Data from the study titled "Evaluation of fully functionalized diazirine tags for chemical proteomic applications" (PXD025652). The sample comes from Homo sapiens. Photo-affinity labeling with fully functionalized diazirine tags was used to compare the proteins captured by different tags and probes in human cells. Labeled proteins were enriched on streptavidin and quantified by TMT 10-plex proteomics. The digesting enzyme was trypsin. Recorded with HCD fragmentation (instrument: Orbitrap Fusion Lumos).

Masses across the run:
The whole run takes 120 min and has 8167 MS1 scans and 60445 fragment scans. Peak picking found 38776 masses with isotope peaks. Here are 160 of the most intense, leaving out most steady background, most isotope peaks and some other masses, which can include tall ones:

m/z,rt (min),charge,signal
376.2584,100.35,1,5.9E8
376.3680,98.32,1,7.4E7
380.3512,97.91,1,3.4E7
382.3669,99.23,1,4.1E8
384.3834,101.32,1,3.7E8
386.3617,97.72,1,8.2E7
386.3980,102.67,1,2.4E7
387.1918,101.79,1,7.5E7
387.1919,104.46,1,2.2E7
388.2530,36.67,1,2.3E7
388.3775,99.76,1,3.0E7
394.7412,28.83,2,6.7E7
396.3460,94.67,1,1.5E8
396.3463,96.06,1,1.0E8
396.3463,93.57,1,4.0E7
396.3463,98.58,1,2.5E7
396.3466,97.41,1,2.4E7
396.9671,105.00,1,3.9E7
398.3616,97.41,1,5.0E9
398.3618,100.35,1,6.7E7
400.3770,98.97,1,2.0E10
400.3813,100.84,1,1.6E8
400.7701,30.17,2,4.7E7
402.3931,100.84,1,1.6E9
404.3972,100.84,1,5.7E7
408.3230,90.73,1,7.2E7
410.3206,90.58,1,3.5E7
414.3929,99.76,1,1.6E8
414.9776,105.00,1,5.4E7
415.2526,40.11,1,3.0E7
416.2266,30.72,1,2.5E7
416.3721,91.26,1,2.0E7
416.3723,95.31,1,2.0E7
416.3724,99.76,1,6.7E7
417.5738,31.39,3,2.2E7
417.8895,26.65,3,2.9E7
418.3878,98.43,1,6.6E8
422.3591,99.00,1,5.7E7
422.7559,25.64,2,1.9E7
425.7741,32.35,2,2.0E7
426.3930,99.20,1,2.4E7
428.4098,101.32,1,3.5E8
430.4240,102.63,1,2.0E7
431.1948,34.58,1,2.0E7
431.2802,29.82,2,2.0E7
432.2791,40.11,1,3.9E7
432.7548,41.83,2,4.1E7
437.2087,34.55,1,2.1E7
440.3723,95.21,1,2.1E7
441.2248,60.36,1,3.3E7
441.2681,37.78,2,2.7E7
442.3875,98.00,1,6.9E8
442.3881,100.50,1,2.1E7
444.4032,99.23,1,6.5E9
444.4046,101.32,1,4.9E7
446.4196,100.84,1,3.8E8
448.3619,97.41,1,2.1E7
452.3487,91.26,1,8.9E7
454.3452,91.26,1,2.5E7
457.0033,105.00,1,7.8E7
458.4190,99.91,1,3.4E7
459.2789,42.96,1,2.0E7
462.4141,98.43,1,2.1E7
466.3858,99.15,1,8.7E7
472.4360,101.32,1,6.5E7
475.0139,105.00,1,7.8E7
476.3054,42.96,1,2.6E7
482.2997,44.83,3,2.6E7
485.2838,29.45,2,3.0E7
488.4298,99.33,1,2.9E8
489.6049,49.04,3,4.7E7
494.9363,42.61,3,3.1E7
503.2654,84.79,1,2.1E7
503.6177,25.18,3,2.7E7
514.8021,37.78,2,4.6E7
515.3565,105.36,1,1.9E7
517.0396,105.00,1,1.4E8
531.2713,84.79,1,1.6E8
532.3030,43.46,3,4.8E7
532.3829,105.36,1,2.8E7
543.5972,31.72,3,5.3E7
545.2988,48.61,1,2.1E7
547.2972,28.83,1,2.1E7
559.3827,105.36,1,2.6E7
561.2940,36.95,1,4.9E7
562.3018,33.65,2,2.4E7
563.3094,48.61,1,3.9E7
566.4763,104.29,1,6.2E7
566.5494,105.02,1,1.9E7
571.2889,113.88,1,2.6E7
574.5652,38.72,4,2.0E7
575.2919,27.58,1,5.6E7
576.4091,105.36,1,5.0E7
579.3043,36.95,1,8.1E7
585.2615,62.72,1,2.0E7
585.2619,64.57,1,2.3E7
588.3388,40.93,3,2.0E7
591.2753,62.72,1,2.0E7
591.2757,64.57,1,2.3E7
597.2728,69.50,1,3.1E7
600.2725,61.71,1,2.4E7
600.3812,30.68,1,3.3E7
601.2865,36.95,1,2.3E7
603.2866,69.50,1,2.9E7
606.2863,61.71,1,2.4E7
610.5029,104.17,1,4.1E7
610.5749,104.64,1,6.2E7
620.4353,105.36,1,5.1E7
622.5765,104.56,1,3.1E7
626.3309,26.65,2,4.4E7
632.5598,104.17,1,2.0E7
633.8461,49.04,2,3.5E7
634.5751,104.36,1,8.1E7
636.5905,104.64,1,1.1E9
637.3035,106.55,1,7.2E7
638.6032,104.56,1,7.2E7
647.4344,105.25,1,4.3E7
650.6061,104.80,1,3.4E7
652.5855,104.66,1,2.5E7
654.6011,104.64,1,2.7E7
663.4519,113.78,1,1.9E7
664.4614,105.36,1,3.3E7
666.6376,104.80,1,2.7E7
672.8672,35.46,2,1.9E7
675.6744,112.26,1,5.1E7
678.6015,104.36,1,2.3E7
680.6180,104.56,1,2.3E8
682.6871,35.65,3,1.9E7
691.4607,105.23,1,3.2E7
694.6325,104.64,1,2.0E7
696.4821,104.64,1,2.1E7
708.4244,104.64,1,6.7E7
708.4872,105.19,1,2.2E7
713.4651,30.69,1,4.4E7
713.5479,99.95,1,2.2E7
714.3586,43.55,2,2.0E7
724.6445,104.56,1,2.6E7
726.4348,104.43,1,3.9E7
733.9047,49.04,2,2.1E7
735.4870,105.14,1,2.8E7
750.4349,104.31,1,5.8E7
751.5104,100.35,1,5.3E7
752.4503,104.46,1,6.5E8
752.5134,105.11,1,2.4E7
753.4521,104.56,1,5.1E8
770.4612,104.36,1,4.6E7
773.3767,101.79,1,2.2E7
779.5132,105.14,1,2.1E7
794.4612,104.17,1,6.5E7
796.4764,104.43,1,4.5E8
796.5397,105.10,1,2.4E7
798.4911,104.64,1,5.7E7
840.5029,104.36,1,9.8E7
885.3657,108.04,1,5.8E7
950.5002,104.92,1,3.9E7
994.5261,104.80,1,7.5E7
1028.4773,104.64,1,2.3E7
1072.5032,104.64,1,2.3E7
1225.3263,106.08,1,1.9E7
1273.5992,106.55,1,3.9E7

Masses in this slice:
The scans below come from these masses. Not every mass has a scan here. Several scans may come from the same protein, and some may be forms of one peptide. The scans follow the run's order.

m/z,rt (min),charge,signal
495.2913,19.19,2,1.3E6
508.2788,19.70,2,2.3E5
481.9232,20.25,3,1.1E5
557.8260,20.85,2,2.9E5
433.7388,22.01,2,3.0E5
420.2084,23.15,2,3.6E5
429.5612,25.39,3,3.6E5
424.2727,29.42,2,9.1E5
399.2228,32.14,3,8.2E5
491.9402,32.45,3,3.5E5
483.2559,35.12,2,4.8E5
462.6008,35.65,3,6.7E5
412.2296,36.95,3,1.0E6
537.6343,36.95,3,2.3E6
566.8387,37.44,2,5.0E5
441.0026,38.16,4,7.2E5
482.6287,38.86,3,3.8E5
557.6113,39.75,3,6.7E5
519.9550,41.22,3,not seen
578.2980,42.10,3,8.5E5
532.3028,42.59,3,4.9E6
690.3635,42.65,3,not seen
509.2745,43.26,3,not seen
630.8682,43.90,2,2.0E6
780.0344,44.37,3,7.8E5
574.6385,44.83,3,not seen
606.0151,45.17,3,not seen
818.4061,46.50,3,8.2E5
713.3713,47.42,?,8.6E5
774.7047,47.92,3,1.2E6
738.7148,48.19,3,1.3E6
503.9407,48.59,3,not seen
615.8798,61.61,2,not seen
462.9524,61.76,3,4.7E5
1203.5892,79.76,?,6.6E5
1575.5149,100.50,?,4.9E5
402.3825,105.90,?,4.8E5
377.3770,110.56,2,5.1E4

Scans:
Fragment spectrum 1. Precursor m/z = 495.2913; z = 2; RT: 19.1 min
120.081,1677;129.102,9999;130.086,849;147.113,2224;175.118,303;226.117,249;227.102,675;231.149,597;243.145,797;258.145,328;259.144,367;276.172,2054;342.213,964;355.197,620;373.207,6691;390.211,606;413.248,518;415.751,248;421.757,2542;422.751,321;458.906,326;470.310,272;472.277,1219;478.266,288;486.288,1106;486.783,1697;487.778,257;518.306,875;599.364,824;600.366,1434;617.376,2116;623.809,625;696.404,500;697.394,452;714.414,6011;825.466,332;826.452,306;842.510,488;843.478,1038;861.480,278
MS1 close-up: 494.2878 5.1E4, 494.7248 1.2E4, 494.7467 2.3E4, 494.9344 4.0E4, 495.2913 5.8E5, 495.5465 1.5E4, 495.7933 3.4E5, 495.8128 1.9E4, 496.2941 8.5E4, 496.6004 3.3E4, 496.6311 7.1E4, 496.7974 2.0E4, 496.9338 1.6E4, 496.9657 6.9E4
Peak identities: no assignments
Possible identities: no reliable match

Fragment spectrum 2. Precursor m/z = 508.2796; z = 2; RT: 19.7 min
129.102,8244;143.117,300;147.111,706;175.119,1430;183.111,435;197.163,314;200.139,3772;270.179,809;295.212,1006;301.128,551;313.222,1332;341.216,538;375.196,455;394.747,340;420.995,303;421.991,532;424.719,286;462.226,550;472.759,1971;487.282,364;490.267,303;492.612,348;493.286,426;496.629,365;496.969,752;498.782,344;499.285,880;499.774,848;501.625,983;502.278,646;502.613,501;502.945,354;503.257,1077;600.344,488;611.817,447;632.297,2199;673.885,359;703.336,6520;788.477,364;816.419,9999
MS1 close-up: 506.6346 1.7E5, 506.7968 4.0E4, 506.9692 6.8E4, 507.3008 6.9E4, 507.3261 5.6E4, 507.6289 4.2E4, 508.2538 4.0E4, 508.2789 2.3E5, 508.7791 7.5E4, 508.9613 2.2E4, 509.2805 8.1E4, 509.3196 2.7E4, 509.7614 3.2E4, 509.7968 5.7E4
Peak identities: 175.119 y1 +R, 375.196 y3 +AE, 503.257 y4 +Q, 632.297 y5 +E, 703.336 y6 +A, 816.419 y7 +L, 472.759 y8++ +K, 200.139 b2 +AK, 313.222 b3 +L, 183.111 b2-NH3, 295.212 b3-H2O
Possible identities:
1. AKLAEQAER [confident, 99%]
Source protein: 14-3-3 protein epsilon (YWHAE, P62258) (or a close relative)

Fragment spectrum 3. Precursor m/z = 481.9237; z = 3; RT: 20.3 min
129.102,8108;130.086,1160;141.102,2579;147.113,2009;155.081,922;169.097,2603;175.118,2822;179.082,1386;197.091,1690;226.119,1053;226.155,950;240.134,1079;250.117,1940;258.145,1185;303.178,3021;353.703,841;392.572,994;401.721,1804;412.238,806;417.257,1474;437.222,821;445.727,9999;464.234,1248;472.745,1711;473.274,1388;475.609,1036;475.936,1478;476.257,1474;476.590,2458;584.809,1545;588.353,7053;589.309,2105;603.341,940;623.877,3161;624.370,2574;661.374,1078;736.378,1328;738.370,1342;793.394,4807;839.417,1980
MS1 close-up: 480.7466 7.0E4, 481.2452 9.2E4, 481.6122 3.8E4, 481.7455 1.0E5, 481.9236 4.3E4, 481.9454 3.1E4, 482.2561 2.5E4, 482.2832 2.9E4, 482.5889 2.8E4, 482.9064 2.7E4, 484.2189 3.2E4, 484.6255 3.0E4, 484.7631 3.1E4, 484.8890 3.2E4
Peak identities: 147.113 y1 +K, 738.370 y6, 839.417 y7 +T, 303.178 b5++, 353.703 b6++ +T, 584.809 b10++, 129.102 y1-H2O, 130.086 y1-NH3, 258.145 y2-H2O
Possible identities:
1. HKNPKTGIYEEK [probable, 90%]
Source protein: Calnexin (CANX, P27824)
Probable second peptide in the scan: APGFGDNRK/2 at m/z 481.25, with 169.097 b2, 226.119 b3, 417.257 y3, 589.309 y5, 736.378 y6, 793.394 y7

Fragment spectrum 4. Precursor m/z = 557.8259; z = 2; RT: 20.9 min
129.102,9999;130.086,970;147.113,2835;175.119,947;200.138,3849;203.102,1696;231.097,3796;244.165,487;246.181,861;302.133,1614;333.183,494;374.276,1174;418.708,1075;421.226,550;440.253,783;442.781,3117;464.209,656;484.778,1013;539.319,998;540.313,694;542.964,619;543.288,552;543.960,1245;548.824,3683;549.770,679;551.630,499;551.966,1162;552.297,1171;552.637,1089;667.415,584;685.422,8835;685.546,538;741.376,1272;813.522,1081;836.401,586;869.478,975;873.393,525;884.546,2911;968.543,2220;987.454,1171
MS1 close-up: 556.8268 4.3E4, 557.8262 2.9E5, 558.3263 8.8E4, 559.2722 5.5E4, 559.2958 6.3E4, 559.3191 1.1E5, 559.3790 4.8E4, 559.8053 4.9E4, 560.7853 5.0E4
Peak identities: 147.113 y1 +K, 246.181 y2 +V, 374.276 y3 +K, 685.422 y6 +PVD, 813.522 y7 +K, 884.546 y8 +A, 442.781 y8++, 231.097 b2 +TE, 302.133 b3 +A, 741.376 b7, 869.478 b8 +K, 968.543 b9 +V, 484.778 b9++, 129.102 y1-H2O, 130.086 y1-NH3, 667.415 y6-H2O, 203.102 a2, 548.824 precursor-H2O++, 200.138 internal AK, 440.253 internal KPVD, 539.319 internal PVDKV
Possible identities:
1. TEAKPVDKVK [confident, 99%]
Source protein: Large ribosomal subunit protein bL12m (MRPL12, P52815)

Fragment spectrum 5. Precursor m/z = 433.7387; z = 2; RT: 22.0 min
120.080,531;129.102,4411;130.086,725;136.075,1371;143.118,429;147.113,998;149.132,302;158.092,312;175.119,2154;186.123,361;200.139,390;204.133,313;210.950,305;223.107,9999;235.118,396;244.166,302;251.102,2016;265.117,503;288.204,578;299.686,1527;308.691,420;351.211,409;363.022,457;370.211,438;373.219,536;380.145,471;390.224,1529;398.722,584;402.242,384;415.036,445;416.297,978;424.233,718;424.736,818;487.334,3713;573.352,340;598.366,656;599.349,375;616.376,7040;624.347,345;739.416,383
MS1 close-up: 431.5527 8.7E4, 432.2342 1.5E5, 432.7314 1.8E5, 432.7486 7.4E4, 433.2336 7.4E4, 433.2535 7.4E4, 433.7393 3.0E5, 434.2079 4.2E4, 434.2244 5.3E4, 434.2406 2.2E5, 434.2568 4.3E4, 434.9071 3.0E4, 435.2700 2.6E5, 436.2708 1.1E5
Peak identities: 175.119 y1 +R, 288.204 y2 +L, 416.297 y3 +K, 487.334 y4 +A, 616.376 y5 +E, 308.691 y5++, 390.224 y6++ +Y, 251.102 b2 +SY, 380.145 b3 +E, 158.092 y1-NH3, 598.366 y5-H2O, 599.349 y5-NH3, 299.686 y5-H2O++, 223.107 a2, 424.736 precursor-H2O++, 200.139 internal AK, 136.075 Imm-Y
Possible identities:
1. SYEAKLR [confident, 99%]
Source protein: Ribosomal L1 domain-containing protein 1 (RSL1D1, O76021)

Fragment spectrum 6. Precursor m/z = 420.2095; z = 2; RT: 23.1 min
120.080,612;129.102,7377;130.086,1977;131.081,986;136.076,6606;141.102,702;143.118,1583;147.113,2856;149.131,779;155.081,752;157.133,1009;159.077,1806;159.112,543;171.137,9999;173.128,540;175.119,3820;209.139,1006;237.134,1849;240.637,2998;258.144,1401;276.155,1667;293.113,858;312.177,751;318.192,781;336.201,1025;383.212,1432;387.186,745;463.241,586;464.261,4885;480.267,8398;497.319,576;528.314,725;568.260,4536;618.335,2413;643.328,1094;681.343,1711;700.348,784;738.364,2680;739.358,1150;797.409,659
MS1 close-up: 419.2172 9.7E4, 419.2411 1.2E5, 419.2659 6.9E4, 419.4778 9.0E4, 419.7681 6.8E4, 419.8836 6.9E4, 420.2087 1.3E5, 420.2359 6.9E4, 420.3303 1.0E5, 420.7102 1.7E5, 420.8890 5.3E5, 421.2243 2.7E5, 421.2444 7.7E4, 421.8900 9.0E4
Peak identities: 147.113 y1 +K, 276.155 y2 +E, 568.260 y4 +YE, 681.343 y5 +I, 738.364 y6 +G, 159.077 b2 +TG, 129.102 y1-H2O, 130.086 y1-NH3, 258.144 y2-H2O, 387.186 y3-H2O, 131.081 a2, 136.076 Imm-Y
Possible identities:
1. TGIYEEK [confident, 99%]
Source protein: Calnexin (CANX, P27824)
Probable second peptide in the scan: HVVQPGYPAHR/3 at m/z 420.89, with 175.119 y1, 237.134 b2, 312.177 y2, 336.201 b3, 383.212 y3, 464.261 b4, 480.267 y4, 618.335 b6, 643.328 y5, 700.348 y6, 797.409 y7

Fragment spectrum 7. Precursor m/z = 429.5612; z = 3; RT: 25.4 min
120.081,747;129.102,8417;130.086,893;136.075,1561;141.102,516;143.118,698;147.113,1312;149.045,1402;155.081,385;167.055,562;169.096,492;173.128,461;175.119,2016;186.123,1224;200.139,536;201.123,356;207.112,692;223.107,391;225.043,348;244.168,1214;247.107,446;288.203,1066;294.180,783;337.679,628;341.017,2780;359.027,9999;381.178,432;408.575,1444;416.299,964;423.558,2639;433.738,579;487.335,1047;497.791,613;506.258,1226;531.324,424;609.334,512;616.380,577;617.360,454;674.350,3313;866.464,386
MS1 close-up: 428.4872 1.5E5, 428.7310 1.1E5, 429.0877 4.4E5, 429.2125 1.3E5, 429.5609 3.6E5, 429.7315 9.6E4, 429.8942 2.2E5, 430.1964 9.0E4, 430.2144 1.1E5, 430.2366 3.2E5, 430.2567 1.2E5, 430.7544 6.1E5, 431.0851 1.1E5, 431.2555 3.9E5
Compared with scan 5, this peptide measures about 420.20 Da heavier. Recurring here: scan 5's y1, y2, y3, y4 and y5.
Peak identities: 175.119 y1 +R, 288.203 y2 +L, 416.299 y3 +K, 487.335 y4 +A, 244.168 y4++, 616.380 y5 +E, 866.464 y7 +SY, 433.738 y7++, 497.791 y8++ +K, 200.139 y3-NH3++, 423.558 precursor-H2O+++, 136.075 Imm-Y
Possible identities:
1. EYKSYEAKLR [confident, 99%]
Source protein: Ribosomal L1 domain-containing protein 1 (RSL1D1, O76021)

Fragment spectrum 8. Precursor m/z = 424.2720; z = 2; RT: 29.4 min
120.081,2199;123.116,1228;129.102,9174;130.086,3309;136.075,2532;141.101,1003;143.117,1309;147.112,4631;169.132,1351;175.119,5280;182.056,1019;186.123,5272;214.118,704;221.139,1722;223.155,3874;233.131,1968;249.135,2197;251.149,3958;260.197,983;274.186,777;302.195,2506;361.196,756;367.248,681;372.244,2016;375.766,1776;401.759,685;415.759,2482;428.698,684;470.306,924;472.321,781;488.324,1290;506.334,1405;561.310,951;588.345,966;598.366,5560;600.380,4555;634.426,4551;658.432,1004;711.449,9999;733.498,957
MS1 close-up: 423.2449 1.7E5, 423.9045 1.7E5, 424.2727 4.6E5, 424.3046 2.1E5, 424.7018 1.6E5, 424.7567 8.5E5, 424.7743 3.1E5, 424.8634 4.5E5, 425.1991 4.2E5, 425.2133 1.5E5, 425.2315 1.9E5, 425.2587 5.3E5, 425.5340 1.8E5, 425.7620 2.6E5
Peak identities: 147.112 y1 +K, 260.197 y2 +L, 506.334 y4 +FV, 634.426 y5 +K, 733.498 y6 +V, 367.248 y6++, 214.118 b2 +NV, 588.345 b5 +KFV, 129.102 y1-H2O, 130.086 y1-NH3, 488.324 y4-H2O, 186.123 a2, 415.759 precursor-NH3++, 120.081 Imm-F
Possible identities:
1. NVKFVLK [confident, 99%]
Source protein: Translocon-associated protein subunit gamma (SSR3, Q9UNL2)

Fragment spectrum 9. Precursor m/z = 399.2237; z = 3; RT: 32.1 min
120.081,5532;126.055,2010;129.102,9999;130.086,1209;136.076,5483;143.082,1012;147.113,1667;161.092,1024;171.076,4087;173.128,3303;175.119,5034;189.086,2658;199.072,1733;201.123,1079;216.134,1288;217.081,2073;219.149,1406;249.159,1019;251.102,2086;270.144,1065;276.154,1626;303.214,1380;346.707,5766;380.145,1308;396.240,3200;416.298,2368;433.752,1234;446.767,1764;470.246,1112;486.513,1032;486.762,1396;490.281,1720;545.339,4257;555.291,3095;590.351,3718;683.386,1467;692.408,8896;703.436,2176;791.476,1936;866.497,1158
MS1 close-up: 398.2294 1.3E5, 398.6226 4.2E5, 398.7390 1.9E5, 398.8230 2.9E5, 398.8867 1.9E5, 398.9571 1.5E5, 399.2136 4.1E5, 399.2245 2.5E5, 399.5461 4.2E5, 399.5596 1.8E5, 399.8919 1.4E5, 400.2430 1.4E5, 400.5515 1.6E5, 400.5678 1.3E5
Peak identities: 276.154 y2 +KE, 590.351 y5 +SKV, 703.436 y6 +I, 866.497 y7 +Y, 433.752 y7++, 136.076 Imm-Y
Possible identities:
1. LTDYISKVKE [probable, 90%]
Source protein: PRA1 family protein 3 (ARL6IP5, O75915)
Probable second peptide in the scan: ESSTVFELKR/3 at m/z 399.21, with 175.119 y1, 217.081 b2, 303.214 y2, 416.298 y3, 545.339 y4, 692.408 y5, 791.476 y6

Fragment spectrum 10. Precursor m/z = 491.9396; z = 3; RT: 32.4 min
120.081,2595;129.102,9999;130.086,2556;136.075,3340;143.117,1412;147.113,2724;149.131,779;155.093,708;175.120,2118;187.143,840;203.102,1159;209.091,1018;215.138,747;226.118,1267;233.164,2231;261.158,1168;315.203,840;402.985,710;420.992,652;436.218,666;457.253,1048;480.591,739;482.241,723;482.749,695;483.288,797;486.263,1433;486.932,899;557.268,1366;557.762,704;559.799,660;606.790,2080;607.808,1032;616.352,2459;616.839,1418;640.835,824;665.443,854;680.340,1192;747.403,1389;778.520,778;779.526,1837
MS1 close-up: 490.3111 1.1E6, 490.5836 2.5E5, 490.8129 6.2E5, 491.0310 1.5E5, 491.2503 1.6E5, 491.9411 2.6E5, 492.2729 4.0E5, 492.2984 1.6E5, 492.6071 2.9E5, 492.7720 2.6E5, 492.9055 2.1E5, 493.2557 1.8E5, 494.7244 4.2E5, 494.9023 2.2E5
Peak identities: 147.113 y1 +K, 747.403 y7, 559.799 y10++ +ENK, 616.352 y11++ +L, 607.808 b11++, 129.102 y1-H2O, 130.086 y1-NH3, 226.118 b2-NH3, 486.263 precursor-NH3+++
Possible identities:
1. NKLENKMEGIGLK [probable, 90%]
Source protein: PRA1 family protein 3 (ARL6IP5, O75915)

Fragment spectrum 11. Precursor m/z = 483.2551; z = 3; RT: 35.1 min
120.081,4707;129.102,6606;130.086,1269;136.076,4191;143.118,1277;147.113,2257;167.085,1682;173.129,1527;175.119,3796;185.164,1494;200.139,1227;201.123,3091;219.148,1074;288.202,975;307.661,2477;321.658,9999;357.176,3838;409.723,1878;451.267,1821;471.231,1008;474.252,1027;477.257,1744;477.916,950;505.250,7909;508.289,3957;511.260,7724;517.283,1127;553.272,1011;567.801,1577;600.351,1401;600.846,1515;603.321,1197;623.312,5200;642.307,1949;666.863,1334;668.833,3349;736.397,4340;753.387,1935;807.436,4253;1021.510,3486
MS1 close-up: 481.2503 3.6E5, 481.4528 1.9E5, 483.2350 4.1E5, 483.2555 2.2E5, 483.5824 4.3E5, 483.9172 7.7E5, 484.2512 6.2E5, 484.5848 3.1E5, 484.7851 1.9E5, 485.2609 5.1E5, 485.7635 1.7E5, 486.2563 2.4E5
Peak identities: 147.113 y1 +K, 129.102 y1-H2O, 130.086 y1-NH3, 200.139 a2, 477.257 precursor-H2O+++
Possible identities:
1. LNVTEGAM[+15.9949]QDLLK [possible, 50%]
Source protein: Single-pass membrane and coiled-coil domain-containing protein 2 (SMCO2, A6NFE2), if the peptide is right
Probable second peptide in the scan: RNYAHALDGLYR/3 at m/z 483.58, with 175.119 y1, 451.267 y3, 505.250 b4, 508.289 y4, 623.312 y5, 642.307 b5, 736.397 y6, 807.436 y7

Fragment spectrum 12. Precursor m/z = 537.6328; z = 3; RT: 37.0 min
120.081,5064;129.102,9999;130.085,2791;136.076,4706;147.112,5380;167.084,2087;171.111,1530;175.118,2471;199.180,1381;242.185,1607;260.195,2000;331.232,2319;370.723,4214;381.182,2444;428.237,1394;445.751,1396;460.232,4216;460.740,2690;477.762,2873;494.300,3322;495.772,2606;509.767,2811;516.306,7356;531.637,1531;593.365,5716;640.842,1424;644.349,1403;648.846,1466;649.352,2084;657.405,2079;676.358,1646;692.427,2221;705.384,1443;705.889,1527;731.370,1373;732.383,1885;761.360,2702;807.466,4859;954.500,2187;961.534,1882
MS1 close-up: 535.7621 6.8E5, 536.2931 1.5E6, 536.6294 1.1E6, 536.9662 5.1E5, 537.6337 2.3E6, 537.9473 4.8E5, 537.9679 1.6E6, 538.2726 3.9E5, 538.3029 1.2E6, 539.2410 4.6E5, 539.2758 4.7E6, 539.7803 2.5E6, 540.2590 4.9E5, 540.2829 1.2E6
Peak identities: 147.112 y1 +K, 260.195 y2 +L, 331.232 y3 +A, 494.300 y4 +Y, 593.365 y5 +V, 692.427 y6 +V, 807.466 y7 +D, 954.500 y8 +M[+15.9949], 657.405 b6, 460.232 b8++ +M[+15.9949]D, 509.767 b9++ +V, 640.842 b11++ +VY, 676.358 b12++ +A, 129.102 y1-H2O, 130.085 y1-NH3, 242.185 y2-H2O, 961.534 y9-CH4SO, 516.306 precursor-CH4SO+++, 531.637 precursor-H2O+++, 136.076 Imm-Y
Possible identities:
1. RKTVTAM[+15.9949]DVVYALK [confident, 99%]
Source protein: Histone H4 (H4C1, P62805)

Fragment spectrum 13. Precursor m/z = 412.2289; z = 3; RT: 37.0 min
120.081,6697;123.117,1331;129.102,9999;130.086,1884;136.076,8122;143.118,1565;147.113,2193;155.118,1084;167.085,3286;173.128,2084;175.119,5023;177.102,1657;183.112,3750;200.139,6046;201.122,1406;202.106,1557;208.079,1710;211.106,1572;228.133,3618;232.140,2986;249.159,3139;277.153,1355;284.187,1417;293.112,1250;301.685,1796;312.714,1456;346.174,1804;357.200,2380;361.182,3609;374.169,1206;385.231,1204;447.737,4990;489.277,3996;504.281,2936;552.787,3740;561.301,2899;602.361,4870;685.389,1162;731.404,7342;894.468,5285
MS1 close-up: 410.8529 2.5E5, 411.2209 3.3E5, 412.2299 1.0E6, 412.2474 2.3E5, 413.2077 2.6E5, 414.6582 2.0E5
Peak identities: 175.119 y1 +R, 232.140 y2 +G, 361.182 y3 +E, 489.277 y4 +K, 602.361 y5 +L, 301.685 y5++, 731.404 y6 +E, 894.468 y7 +Y, 447.737 y7++, 561.301 y9++ +NL, 228.133 b2 +LN, 504.281 b4 +LY, 357.200 y6-H2O++, 552.787 y9-NH3++, 211.106 b2-NH3, 200.139 a2, 249.159 internal LY-CO, 277.153 internal LY, 293.112 internal YE, 136.076 Imm-Y
Possible identities:
1. LNLYELKEGR [confident, 99%]
Source protein: Proteasome subunit beta type-3 (PSMB3, P49720)

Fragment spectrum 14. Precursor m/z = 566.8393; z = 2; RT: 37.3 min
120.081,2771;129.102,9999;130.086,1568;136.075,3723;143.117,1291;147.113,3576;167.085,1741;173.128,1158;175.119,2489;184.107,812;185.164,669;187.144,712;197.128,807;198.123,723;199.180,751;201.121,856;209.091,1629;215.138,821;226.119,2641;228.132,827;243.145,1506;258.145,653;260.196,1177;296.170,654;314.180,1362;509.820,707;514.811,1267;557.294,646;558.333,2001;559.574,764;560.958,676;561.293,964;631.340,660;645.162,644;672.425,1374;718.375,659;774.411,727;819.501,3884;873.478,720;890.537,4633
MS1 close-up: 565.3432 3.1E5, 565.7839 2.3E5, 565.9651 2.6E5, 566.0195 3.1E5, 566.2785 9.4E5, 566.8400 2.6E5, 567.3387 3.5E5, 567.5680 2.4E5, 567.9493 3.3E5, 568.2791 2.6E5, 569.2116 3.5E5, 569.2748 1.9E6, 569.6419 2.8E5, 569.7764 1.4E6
Peak identities: 147.113 y1 +K, 260.196 y2 +I, 672.425 y6, 819.501 y7 +F, 890.537 y8 +A, 509.820 y9++ +K, 243.145 b2 +NK, 314.180 b3 +A, 774.411 b7, 873.478 b8 +V, 129.102 y1-H2O, 130.086 y1-NH3, 226.119 b2-NH3, 296.170 b3-H2O, 558.333 precursor-NH3++, 120.081 Imm-F
Possible identities:
1. NKAFALEVIK [confident, 99%]
Source protein: Inorganic pyrophosphatase 2, mitochondrial (PPA2, Q9H2U2)

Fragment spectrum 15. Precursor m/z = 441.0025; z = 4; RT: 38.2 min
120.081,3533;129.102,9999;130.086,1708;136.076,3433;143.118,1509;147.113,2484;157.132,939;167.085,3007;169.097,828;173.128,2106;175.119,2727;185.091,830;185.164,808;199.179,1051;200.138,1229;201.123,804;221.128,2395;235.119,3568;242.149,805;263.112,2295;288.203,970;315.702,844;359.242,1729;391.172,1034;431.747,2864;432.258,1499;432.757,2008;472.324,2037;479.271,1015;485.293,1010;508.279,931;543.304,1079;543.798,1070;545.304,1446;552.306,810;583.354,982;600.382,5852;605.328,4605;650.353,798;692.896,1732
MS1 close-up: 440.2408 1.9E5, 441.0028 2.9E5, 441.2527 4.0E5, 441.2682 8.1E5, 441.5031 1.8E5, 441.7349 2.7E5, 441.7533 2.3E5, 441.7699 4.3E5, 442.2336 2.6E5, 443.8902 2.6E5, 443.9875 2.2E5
Peak identities: 147.113 y1 +K, 508.279 y4 +PTY, 605.328 y5 +P, 552.306 y9++, 692.896 y12++ +PAI, 545.304 b5, 129.102 y1-H2O, 130.086 y1-NH3, 479.271 y8-H2O++, 543.304 y9-H2O++, 543.798 y9-NH3++, 221.128 a2, 120.081 Imm-F, 136.076 Imm-Y
Possible identities:
1. TFKPAIQELKPPTYK [probable, 90%]
Source protein: Small ribosomal subunit protein mS22 (MRPS22, P82650)

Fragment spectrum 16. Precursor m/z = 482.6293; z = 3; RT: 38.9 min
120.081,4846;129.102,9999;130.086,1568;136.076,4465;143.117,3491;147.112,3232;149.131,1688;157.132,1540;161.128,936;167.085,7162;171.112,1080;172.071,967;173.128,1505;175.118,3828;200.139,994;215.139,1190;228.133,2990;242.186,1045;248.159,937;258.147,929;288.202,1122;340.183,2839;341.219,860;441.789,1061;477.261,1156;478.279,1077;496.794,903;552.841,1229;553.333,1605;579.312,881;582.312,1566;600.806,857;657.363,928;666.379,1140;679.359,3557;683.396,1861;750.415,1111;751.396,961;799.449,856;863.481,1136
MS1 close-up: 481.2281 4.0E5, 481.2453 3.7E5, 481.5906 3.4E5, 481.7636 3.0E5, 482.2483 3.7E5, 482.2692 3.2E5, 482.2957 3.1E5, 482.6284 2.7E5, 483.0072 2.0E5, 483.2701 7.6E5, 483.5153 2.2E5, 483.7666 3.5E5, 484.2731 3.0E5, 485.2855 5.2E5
Peak identities: 175.118 y1 +R, 582.312 y6, 679.359 y7 +P, 340.183 y7++, 750.415 y8 +A, 863.481 y9 +L, 552.841 y11++ +LK, 228.133 b2 +LN, 341.219 b3 +I, 200.139 a2
Possible identities:
1. LNILKLAPGGHVGR selected as M+1 [confident, 99%]
Source protein: Large ribosomal subunit protein uL4 (RPL4, P36578)

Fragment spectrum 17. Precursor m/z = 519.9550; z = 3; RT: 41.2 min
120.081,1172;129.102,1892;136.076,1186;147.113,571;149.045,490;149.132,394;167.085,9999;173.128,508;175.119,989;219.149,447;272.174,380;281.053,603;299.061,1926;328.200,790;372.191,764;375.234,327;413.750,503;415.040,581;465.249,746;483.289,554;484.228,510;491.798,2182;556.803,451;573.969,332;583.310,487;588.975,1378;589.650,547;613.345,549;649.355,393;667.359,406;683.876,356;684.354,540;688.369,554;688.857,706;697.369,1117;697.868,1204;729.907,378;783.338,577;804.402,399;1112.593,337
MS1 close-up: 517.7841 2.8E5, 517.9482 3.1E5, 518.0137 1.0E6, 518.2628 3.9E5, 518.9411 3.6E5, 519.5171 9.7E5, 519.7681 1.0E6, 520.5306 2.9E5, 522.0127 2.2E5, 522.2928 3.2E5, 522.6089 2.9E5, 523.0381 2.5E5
Peak identities: 175.119 y1 +R, 484.228 y4 +DGH, 684.354 y6 +SL, 1112.593 y10, 556.803 y10++, 729.907 y13++ +FAK, 272.174 b5++, 683.876 b13-NH3++, 219.149 a2, 120.081 Imm-F
Possible identities:
1. VFAKPFLASLDGHR [probable, 90%]
Source protein: DDB1- and CUL4-associated factor 13 (DCAF13, Q9NV06)

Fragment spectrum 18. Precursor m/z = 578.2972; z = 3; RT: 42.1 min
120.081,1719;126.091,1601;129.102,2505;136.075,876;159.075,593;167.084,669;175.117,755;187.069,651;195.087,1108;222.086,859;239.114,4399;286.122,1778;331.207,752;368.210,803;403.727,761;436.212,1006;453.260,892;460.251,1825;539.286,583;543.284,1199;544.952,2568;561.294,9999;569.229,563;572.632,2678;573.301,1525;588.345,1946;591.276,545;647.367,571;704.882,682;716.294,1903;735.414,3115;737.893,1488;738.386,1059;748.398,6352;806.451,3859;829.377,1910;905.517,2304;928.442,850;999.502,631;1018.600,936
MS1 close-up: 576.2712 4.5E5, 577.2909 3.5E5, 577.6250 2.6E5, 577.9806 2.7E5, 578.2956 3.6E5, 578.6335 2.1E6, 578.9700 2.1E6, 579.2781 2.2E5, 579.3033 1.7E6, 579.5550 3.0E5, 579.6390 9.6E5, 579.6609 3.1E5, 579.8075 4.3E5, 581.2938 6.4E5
Peak identities: 175.117 y1 +R, 588.345 y5, 735.414 y6 +F, 368.210 y6++, 806.451 y7 +A, 403.727 y7++, 905.517 y8 +V, 453.260 y8++, 120.081 Imm-F
Possible identities:
1. QDPVSWDVAFVNISR [probable, 90%]
Source protein: Maltase-glucoamylase (MGAM, O43451)
Probable second peptide in the scan: THSDQFLVAFKEVGR/3 at m/z 578.64, with 239.114 b2, 331.207 y3, 460.251 y4, 569.229 b5, 716.294 b6, 829.377 b7, 1018.600 y9

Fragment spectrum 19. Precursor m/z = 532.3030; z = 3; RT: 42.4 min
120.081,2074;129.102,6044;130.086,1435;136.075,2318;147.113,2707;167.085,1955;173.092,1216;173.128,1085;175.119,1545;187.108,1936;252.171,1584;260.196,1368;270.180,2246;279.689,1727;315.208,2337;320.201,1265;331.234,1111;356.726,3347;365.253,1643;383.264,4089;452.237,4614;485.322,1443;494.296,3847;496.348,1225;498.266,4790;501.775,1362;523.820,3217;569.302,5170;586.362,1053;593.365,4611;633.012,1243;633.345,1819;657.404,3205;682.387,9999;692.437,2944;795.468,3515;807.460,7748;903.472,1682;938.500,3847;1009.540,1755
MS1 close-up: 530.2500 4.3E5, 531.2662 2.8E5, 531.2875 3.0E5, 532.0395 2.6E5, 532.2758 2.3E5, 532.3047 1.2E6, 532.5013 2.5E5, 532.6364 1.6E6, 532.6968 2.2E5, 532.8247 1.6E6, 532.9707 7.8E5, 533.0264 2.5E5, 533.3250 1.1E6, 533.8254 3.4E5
Against scan 12, this peptide measures about 15.99 Da lighter. Shared peaks include that scan's b6, y1, y2, y3, y4, y5, y6 and y7. Moved by the same mass, divided by the ion's charge: that scan's b8++ to 452.237, b9++ to 501.775, y8 to 938.500.
Peak identities: 147.113 y1 +K, 260.196 y2 +L, 331.234 y3 +A, 494.296 y4 +Y, 593.365 y5 +V, 692.437 y6 +V, 807.460 y7 +D, 938.500 y8 +M, 1009.540 y9 +A, 485.322 b4, 586.362 b5 +T, 657.404 b6 +A, 903.472 b8 +MD, 452.237 b8++, 501.775 b9++ +V, 129.102 y1-H2O, 130.086 y1-NH3, 320.201 b6-H2O++, 173.092 internal TA, 136.075 Imm-Y
Possible identities:
1. RKTVTAMDVVYALK [confident, 99%]
Source protein: Histone H4 (H4C1, P62805)

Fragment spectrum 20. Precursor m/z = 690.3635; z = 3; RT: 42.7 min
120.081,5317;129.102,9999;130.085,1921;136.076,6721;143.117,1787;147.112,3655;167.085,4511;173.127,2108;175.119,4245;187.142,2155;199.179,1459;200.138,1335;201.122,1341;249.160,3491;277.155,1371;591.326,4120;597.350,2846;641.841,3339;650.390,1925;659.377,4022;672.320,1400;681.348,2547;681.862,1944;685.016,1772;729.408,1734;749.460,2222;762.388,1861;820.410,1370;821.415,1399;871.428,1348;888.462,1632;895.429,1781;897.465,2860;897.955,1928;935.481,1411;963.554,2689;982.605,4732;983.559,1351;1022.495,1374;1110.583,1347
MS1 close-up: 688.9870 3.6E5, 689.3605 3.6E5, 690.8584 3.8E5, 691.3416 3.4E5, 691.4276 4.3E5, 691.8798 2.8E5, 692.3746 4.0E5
Peak identities: 147.112 y1 +K, 729.408 y7, 277.155 b2 +LY, 129.102 y1-H2O, 130.085 y1-NH3, 888.462 y16-NH3++, 249.160 a2, 136.076 Imm-Y
Possible identities:
1. LYEGKTKEVYELLDSPGK [possible, 60%]
Source protein: Bifunctional phosphoribosylaminoimidazole carboxylase/phosphoribosylaminoimidazole succinocarboxamide synthetase (PAICS, P22234), if the peptide is right

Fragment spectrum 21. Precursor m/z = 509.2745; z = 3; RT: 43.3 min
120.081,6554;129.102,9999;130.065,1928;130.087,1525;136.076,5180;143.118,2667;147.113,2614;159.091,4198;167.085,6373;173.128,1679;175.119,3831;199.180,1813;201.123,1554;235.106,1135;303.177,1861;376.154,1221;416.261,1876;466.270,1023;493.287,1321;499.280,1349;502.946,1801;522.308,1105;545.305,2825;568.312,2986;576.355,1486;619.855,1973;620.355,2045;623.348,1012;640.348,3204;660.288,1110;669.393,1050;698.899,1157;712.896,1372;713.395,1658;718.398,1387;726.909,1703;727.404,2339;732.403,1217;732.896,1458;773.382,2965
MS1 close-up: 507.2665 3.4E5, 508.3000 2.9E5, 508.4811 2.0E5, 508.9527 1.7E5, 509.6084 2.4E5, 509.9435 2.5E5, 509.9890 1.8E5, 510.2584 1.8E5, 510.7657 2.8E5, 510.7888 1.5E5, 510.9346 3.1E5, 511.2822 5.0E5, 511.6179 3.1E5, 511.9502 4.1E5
Peak identities: 147.113 y1 +K, 640.348 y5, 568.312 y10++, 773.382 b7, 129.102 y1-H2O, 130.087 y1-NH3, 623.348 y11-H2O++, 235.106 a2, 120.081 Imm-F
Possible identities:
1. DFKPGDLIFAKM[+15.9949]K [confident, 99%]
Source protein: PC4 and SFRS1-interacting protein (PSIP1, O75475)

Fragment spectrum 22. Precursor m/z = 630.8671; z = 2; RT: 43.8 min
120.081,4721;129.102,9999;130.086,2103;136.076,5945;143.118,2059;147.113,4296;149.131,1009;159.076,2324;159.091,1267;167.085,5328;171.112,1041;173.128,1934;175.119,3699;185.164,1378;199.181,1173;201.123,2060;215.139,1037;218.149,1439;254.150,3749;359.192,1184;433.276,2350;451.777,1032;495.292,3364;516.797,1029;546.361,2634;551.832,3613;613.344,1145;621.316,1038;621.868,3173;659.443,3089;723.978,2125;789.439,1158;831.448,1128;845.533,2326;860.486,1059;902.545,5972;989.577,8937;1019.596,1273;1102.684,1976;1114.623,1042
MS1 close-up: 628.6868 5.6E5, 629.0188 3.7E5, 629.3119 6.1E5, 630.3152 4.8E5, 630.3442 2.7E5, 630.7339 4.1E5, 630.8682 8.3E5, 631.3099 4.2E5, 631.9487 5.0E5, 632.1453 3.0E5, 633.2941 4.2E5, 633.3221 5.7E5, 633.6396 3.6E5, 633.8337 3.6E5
Peak identities: 147.113 y1 +K, 218.149 y2 +A, 433.276 y4 +SK, 546.361 y5 +L, 659.443 y6 +I, 902.545 y8 +GW, 451.777 y8++, 989.577 y9 +S, 495.292 y9++, 551.832 y10++ +L, 159.076 b2 +GT, 359.192 b4 +LS, 1114.623 b11, 129.102 y1-H2O, 130.086 y1-NH3, 201.123 y2-NH3, 254.150 b3-H2O, 621.868 precursor-H2O++, 215.139 internal TL, 159.091 Imm-W
Possible identities:
1. GTLSGWILSKAK [confident, 99%]
Source protein: Calnexin (CANX, P27824)

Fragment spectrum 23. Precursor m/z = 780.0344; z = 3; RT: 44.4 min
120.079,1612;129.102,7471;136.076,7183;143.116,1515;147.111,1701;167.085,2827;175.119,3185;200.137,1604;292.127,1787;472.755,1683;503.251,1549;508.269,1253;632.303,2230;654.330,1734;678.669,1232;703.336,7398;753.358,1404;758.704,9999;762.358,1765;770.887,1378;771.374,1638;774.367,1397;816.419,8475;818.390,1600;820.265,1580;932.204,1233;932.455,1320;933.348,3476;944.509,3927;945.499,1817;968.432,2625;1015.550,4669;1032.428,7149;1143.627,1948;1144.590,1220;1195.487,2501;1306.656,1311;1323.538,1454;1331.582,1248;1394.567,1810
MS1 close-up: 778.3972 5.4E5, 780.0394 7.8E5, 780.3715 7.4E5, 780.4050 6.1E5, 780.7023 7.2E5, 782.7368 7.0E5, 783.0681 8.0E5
Relative to scan 2, the neutral mass is about 1322.54 Da heavier. Recurring here: that scan's y1, y4, y5, y6, y7 and y8++.
Peak identities: 175.119 y1 +R, 503.251 y4 +QAE, 632.303 y5 +E, 703.336 y6 +A, 816.419 y7 +L, 944.509 y8 +K, 472.755 y8++, 1015.550 y9 +A, 508.269 y9++, 1143.627 y10 +Q, 1306.656 y11 +Y, 820.265 b6, 933.348 b7 +L, 1032.428 b8 +V, 1195.487 b9 +Y, 1323.538 b10 +Q, 1394.567 b11 +A, 818.390 b13++ +KL, 968.432 b8-CH4SO, 758.704 precursor-CH4SO+++, 774.367 precursor-NH3+++, 200.137 internal AK, 292.127 internal YQ, 136.076 Imm-Y
Possible identities:
1. [+42.0106]-M[+15.9949]DDREDLVYQAKLAEQAER [confident, 99%]
Source protein: 14-3-3 protein epsilon (YWHAE, P62258)

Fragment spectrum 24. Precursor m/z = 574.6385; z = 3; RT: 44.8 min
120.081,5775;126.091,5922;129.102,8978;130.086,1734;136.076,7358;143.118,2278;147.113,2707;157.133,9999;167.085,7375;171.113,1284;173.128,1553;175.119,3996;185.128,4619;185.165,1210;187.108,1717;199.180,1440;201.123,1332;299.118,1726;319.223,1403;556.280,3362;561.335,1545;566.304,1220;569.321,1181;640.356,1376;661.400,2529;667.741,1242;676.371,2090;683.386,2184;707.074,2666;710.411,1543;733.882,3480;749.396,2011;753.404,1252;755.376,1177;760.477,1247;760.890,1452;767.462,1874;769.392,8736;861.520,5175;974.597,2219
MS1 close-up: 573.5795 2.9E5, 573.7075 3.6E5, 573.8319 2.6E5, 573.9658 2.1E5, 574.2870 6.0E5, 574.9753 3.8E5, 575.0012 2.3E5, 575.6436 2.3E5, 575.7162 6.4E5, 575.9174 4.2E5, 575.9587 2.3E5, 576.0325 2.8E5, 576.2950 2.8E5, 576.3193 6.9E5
Peak identities: 175.119 y1 +R, 661.400 y6, 760.477 y7 +V, 861.520 y8 +T, 974.597 y9 +L, 561.335 y10++ +F, 676.371 y12++ +DD, 733.882 y13++ +D, 769.392 y14++ +A, 185.128 b2 +AL, 760.890 y14-NH3++, 157.133 a2, 173.128 internal TV-CO, 201.123 internal TV, 120.081 Imm-F
Possible identities:
1. ALADDDFLTVTGKTVR [confident, 99%]
Source protein: DNA replication licensing factor MCM4 (MCM4, P33991)

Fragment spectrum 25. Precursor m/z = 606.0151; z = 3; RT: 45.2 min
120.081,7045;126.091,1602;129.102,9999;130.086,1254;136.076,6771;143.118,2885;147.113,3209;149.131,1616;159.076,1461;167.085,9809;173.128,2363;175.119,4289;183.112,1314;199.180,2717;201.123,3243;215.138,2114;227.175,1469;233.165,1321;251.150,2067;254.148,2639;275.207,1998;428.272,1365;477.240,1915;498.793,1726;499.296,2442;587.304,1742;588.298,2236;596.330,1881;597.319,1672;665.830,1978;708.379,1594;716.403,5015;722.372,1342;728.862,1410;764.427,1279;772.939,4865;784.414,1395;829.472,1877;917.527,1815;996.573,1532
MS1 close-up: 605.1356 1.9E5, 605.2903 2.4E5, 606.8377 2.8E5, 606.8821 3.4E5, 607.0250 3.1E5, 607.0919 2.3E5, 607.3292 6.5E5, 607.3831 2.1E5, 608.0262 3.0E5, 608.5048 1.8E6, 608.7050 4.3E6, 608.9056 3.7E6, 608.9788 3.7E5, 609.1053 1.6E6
Peak identities: 147.113 y1 +K, 275.207 y2 +K, 917.527 y8, 716.403 y12++, 772.939 y13++ +L, 829.472 y14++ +I, 159.076 b2 +AS, 499.296 b5 +ILN, 129.102 y1-H2O, 130.086 y1-NH3, 764.427 y13-NH3++, 254.148 b3-H2O
Possible identities:
1. ASILNTWISLKQADKK [probable, 90%]
Source protein: Bifunctional phosphoribosylaminoimidazole carboxylase/phosphoribosylaminoimidazole succinocarboxamide synthetase (PAICS, P22234)

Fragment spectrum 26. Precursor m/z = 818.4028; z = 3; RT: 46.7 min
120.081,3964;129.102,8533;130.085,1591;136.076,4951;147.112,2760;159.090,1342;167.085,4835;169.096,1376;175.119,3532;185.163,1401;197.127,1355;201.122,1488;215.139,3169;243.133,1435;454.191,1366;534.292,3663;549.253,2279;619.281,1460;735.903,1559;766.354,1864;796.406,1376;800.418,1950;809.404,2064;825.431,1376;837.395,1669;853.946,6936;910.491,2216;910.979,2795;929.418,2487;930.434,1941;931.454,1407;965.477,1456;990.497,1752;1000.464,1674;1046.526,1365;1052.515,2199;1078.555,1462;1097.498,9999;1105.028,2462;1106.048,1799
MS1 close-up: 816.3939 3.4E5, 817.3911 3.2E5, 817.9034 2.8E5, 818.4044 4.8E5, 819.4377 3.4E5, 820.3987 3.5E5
Peak identities: 175.119 y1 +R, 837.395 y8, 965.477 y9 +K, 1052.515 y10 +S, 825.431 y16++, 853.946 y17++ +G, 910.491 y18++ +I, 990.497 y19++ +C[+57.0215], 1105.028 y21++ +ND, 243.133 b2 +EI, 454.191 b4-H2O, 215.139 a2
Possible identities:
1. EINDC[+57.0215]IGGTVLNISKSGSC[+57.0215]SAIR selected as M+2 [probable, 90%]
Source protein: Ribosomal L1 domain-containing protein 1 (RSL1D1, O76021)

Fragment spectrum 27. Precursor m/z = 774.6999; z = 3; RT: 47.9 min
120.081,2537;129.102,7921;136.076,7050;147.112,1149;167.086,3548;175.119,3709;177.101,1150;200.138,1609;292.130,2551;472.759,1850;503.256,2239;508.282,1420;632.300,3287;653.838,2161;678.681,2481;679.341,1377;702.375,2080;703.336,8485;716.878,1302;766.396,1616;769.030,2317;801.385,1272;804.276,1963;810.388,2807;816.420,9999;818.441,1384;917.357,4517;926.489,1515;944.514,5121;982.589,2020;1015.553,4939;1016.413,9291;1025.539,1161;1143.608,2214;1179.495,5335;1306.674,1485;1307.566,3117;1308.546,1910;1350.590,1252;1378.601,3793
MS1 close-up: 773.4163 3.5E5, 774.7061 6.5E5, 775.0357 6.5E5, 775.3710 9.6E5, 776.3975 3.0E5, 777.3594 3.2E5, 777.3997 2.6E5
Relative to scan 23, this peptide measures about 16.00 Da lighter. The peaks in common include that scan's y6, y7, y8, y8++, y9, y9++, y10 and y11. Moved by the same mass, divided by the ion's charge: that scan's b6 to 804.276, b7 to 917.357, b9 to 1179.495, b13++ to 810.388.
Peak identities: 175.119 y1 +R, 503.256 y4 +QAE, 632.300 y5 +E, 703.336 y6 +A, 816.420 y7 +L, 944.514 y8 +K, 472.759 y8++, 1015.553 y9 +A, 508.282 y9++, 1143.608 y10 +Q, 1306.674 y11 +Y, 653.838 y11++, 678.681 y17+++, 804.276 b6, 917.357 b7 +L, 1179.495 b9 +VY, 1307.566 b10 +Q, 1378.601 b11 +A, 810.388 b13++ +KL, 801.385 b13-H2O++, 1350.590 a11, 769.030 precursor-NH3+++, 200.138 internal AK, 292.130 internal YQ, 136.076 Imm-Y
Possible identities:
1. [+42.0106]-MDDREDLVYQAKLAEQAER [confident, 99%]
Source protein: 14-3-3 protein epsilon (YWHAE, P62258)

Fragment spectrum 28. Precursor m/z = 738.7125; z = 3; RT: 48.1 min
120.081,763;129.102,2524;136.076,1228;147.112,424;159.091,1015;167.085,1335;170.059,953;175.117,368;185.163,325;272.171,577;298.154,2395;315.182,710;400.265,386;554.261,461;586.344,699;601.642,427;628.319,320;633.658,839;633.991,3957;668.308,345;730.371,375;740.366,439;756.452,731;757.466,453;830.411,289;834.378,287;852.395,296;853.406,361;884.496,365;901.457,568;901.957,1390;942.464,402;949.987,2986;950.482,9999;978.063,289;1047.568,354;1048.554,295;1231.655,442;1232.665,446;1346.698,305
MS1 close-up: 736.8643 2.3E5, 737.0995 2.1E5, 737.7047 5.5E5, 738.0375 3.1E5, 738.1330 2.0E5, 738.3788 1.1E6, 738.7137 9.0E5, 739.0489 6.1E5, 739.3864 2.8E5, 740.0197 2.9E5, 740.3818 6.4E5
Peak identities: 175.117 y1 +R, 272.171 y2 +P, 400.265 y3 +K, 586.344 y4 +W, 756.452 y6 +GI, 884.496 y7 +Q, 1047.568 y8 +Y, 1231.655 y10 +PS, 901.457 y15++, 949.987 y16++ +P, 633.658 y16+++, 315.182 b2 +WK, 298.154 b2-NH3, 554.261 internal PPMID, 668.308 internal PPMIDN, 136.076 Imm-Y, 159.091 Imm-W, 633.991 y16+++ isotope, 901.957 y15++ isotope, 950.482 y16++ isotope, 1232.665 y10 isotope
Possible identities:
1. WKPPMIDNPSYQGIWKPR selected as M+1 [possible, 55%]
2. WKPPMIDN[+0.9840]PSYQGIWKPR [unlikely, 20%]
Source protein: Calnexin (CANX, P27824), if the peptide is right

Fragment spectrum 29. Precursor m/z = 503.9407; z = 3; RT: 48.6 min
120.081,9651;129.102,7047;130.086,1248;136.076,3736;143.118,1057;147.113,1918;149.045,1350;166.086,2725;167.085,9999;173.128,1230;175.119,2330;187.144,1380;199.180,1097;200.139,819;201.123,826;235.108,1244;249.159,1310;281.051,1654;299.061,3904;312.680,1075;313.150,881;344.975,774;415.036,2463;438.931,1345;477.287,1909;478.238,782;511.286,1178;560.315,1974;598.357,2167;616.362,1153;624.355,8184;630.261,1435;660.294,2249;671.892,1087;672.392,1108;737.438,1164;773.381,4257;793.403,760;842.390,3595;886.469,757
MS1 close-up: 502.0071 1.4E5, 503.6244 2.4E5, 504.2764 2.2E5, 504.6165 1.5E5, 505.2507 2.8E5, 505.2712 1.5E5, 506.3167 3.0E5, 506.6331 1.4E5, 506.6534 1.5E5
Compared with scan 21, this peptide measures about 16.00 Da lighter. Recurring here: that scan's b7 and y1. Shifted by that mass, divided by the ion's charge: that scan's y5 to 624.355, y10++ to 560.315.
Peak identities: 147.113 y1 +K, 477.287 y4 +AKM, 624.355 y5 +F, 312.680 y5++, 737.438 y6 +I, 560.315 y10++, 660.294 b6, 773.381 b7 +L, 886.469 b8 +I, 129.102 y1-H2O, 130.086 y1-NH3, 235.108 a2, 120.081 Imm-F
Possible identities:
1. DFKPGDLIFAKMK [confident, 99%]
Source protein: PC4 and SFRS1-interacting protein (PSIP1, O75475)

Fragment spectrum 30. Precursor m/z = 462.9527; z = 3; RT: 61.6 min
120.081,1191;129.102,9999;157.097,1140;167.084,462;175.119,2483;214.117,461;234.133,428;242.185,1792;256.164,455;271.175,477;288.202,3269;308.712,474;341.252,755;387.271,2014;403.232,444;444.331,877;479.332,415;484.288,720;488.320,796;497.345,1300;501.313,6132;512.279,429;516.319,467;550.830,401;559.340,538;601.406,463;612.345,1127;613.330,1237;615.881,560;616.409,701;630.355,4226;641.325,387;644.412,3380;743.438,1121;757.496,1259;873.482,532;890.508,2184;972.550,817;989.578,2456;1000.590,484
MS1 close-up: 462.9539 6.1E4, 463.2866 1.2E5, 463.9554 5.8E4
Peak identities: 175.119 y1 +R, 288.202 y2 +I, 387.271 y3 +V, 501.313 y4 +N, 630.355 y5 +E, 743.438 y6 +L, 890.508 y7 +F, 989.578 y8 +V, 559.340 y9++ +K, 615.881 y10++ +L, 157.097 b2 +GV, 497.345 b5 +LKV, 644.412 b6 +F, 757.496 b7 +L, 1000.590 b9 +EN, 271.175 y2-NH3, 484.288 y4-NH3, 612.345 y5-H2O, 613.330 y5-NH3, 873.482 y7-NH3, 972.550 y8-NH3, 550.830 y9-NH3++, 479.332 b5-H2O, 129.102 a2, 242.185 a3, 214.117 internal NV, 341.252 internal VLK, 488.320 internal LKVF, 120.081 Imm-F
Possible identities:
1. GVLKVFLENVIR [confident, 99%]
Source protein: Histone H4 (H4C1, P62805)

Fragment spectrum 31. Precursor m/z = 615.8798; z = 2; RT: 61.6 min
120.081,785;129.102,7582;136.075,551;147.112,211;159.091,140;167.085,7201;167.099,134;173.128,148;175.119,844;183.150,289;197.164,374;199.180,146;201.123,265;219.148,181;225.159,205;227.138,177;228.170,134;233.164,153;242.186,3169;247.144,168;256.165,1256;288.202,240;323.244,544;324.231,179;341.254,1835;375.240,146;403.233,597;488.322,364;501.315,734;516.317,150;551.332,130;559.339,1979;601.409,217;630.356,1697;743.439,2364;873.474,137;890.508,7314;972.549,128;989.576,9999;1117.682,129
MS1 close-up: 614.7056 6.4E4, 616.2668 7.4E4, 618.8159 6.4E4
Relative to scan 30, this peptide measures about 156.09 Da lighter. The peaks in common include scan 30's y1, y2, y4, y5, y6, y7, y8 and y9++. Moved by the same mass: scan 30's b5 to 341.254 (b3 here), b6 to 488.322 (b4 here), b7 to 601.409 (b5 here).
Peak identities: 175.119 y1 +R, 288.202 y2 +I, 501.315 y4 +NV, 630.356 y5 +E, 743.439 y6 +L, 890.508 y7 +F, 989.576 y8 +V, 559.339 y9++ +K, 242.186 b2 +LK, 341.254 b3 +V, 488.322 b4 +F, 601.409 b5 +L, 873.474 y7-NH3, 972.549 y8-NH3, 225.159 b2-NH3, 323.244 b3-H2O, 324.231 b3-NH3, 219.148 internal VF-CO, 228.170 internal KV, 247.144 internal VF, 375.240 internal KVF, 120.081 Imm-F
Possible identities:
1. LKVFLENVIR [confident, 99%]
Source protein: Histone H4 (H4C1, P62805)

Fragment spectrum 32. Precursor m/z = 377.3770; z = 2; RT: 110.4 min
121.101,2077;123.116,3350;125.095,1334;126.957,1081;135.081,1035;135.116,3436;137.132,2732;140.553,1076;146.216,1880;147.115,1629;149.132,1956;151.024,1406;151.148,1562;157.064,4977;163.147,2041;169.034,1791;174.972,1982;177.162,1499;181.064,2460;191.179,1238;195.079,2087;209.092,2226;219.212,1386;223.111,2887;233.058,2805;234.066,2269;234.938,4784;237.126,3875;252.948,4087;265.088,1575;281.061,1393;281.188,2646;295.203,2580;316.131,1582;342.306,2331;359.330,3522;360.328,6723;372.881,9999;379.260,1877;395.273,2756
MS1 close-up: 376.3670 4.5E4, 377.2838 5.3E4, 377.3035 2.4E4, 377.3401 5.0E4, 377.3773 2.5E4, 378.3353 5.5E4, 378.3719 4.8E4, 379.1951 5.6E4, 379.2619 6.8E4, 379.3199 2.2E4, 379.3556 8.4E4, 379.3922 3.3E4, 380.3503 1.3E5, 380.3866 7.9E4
Peak identities: no assignments
Possible identities: no confident match

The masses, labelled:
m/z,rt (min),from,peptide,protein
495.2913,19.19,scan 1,not assigned,-
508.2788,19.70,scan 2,AKLAEQAER,YWHAE (or a close relative)
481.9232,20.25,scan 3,HKNPKTGIYEEK,CANX
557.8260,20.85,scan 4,TEAKPVDKVK,MRPL12
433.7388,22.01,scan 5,SYEAKLR,RSL1D1
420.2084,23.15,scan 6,TGIYEEK,CANX
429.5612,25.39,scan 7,EYKSYEAKLR,RSL1D1
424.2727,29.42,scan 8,NVKFVLK,SSR3
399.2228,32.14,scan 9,LTDYISKVKE,ARL6IP5
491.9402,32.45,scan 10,NKLENKMEGIGLK,ARL6IP5
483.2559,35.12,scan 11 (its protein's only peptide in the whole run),LNVTEGAM[+15.9949]QDLLK (uncertain),"SMCO2, if the peptide is right (rests on one peptide)"
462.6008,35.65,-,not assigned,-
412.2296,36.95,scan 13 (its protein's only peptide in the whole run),LNLYELKEGR,PSMB3 (rests on one peptide)
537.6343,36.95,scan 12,RKTVTAM[+15.9949]DVVYALK,H4C1
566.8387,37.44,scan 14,NKAFALEVIK,PPA2
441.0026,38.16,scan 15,TFKPAIQELKPPTYK,MRPS22
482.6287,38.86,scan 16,LNILKLAPGGHVGR selected as M+1,RPL4
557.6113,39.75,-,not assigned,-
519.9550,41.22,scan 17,VFAKPFLASLDGHR,DCAF13
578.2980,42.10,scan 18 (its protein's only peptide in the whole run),QDPVSWDVAFVNISR,MGAM (rests on one peptide)
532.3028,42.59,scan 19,RKTVTAMDVVYALK,H4C1
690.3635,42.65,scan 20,LYEGKTKEVYELLDSPGK (uncertain),"PAICS, if the peptide is right"
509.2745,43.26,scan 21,DFKPGDLIFAKM[+15.9949]K,PSIP1
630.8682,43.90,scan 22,GTLSGWILSKAK,CANX
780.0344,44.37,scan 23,[+42.0106]-M[+15.9949]DDREDLVYQAKLAEQAER,YWHAE
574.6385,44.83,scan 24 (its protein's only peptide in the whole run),ALADDDFLTVTGKTVR,MCM4 (rests on one peptide)
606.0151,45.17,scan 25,ASILNTWISLKQADKK,PAICS
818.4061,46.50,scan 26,EINDC[+57.0215]IGGTVLNISKSGSC[+57.0215]SAIR selected as M+2,RSL1D1
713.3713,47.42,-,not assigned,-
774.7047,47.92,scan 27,[+42.0106]-MDDREDLVYQAKLAEQAER,YWHAE
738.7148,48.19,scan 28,WKPPMIDNPSYQGIWKPR selected as M+1 (uncertain),"CANX, if the peptide is right"
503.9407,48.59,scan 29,DFKPGDLIFAKMK,PSIP1
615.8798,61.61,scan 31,LKVFLENVIR,H4C1
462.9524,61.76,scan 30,GVLKVFLENVIR,H4C1
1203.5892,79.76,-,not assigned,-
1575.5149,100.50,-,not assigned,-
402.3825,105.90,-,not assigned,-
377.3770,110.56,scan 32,not assigned,-

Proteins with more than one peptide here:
- Scans 2, 23 and 27: 2 peptides of 14-3-3 protein epsilon (YWHAE, P62258). These scans cover residues 1-19 of its 255 residues. 1 of the peptides could also come from a close relative.
- Scans 3, 6 and 22: 3 peptides of Calnexin (CANX, P27824). These scans cover residues 78-89 and 206-217 of its 592 residues. Scan 28 may belong here too.
- Scans 5, 7 and 26: 3 peptides of Ribosomal L1 domain-containing protein 1 (RSL1D1, O76021). These scans cover residues 138-147 and 193-215 of its 490 residues.
- Scans 9 and 10: 2 peptides of PRA1 family protein 3 (ARL6IP5, O75915). These scans cover residues 146-158 and 179-188 of its 188 residues.
- Scans 12, 19, 30 and 31: 3 peptides of Histone H4 (H4C1, P62805). These scans cover residues 57-68 and 79-92 of its 103 residues.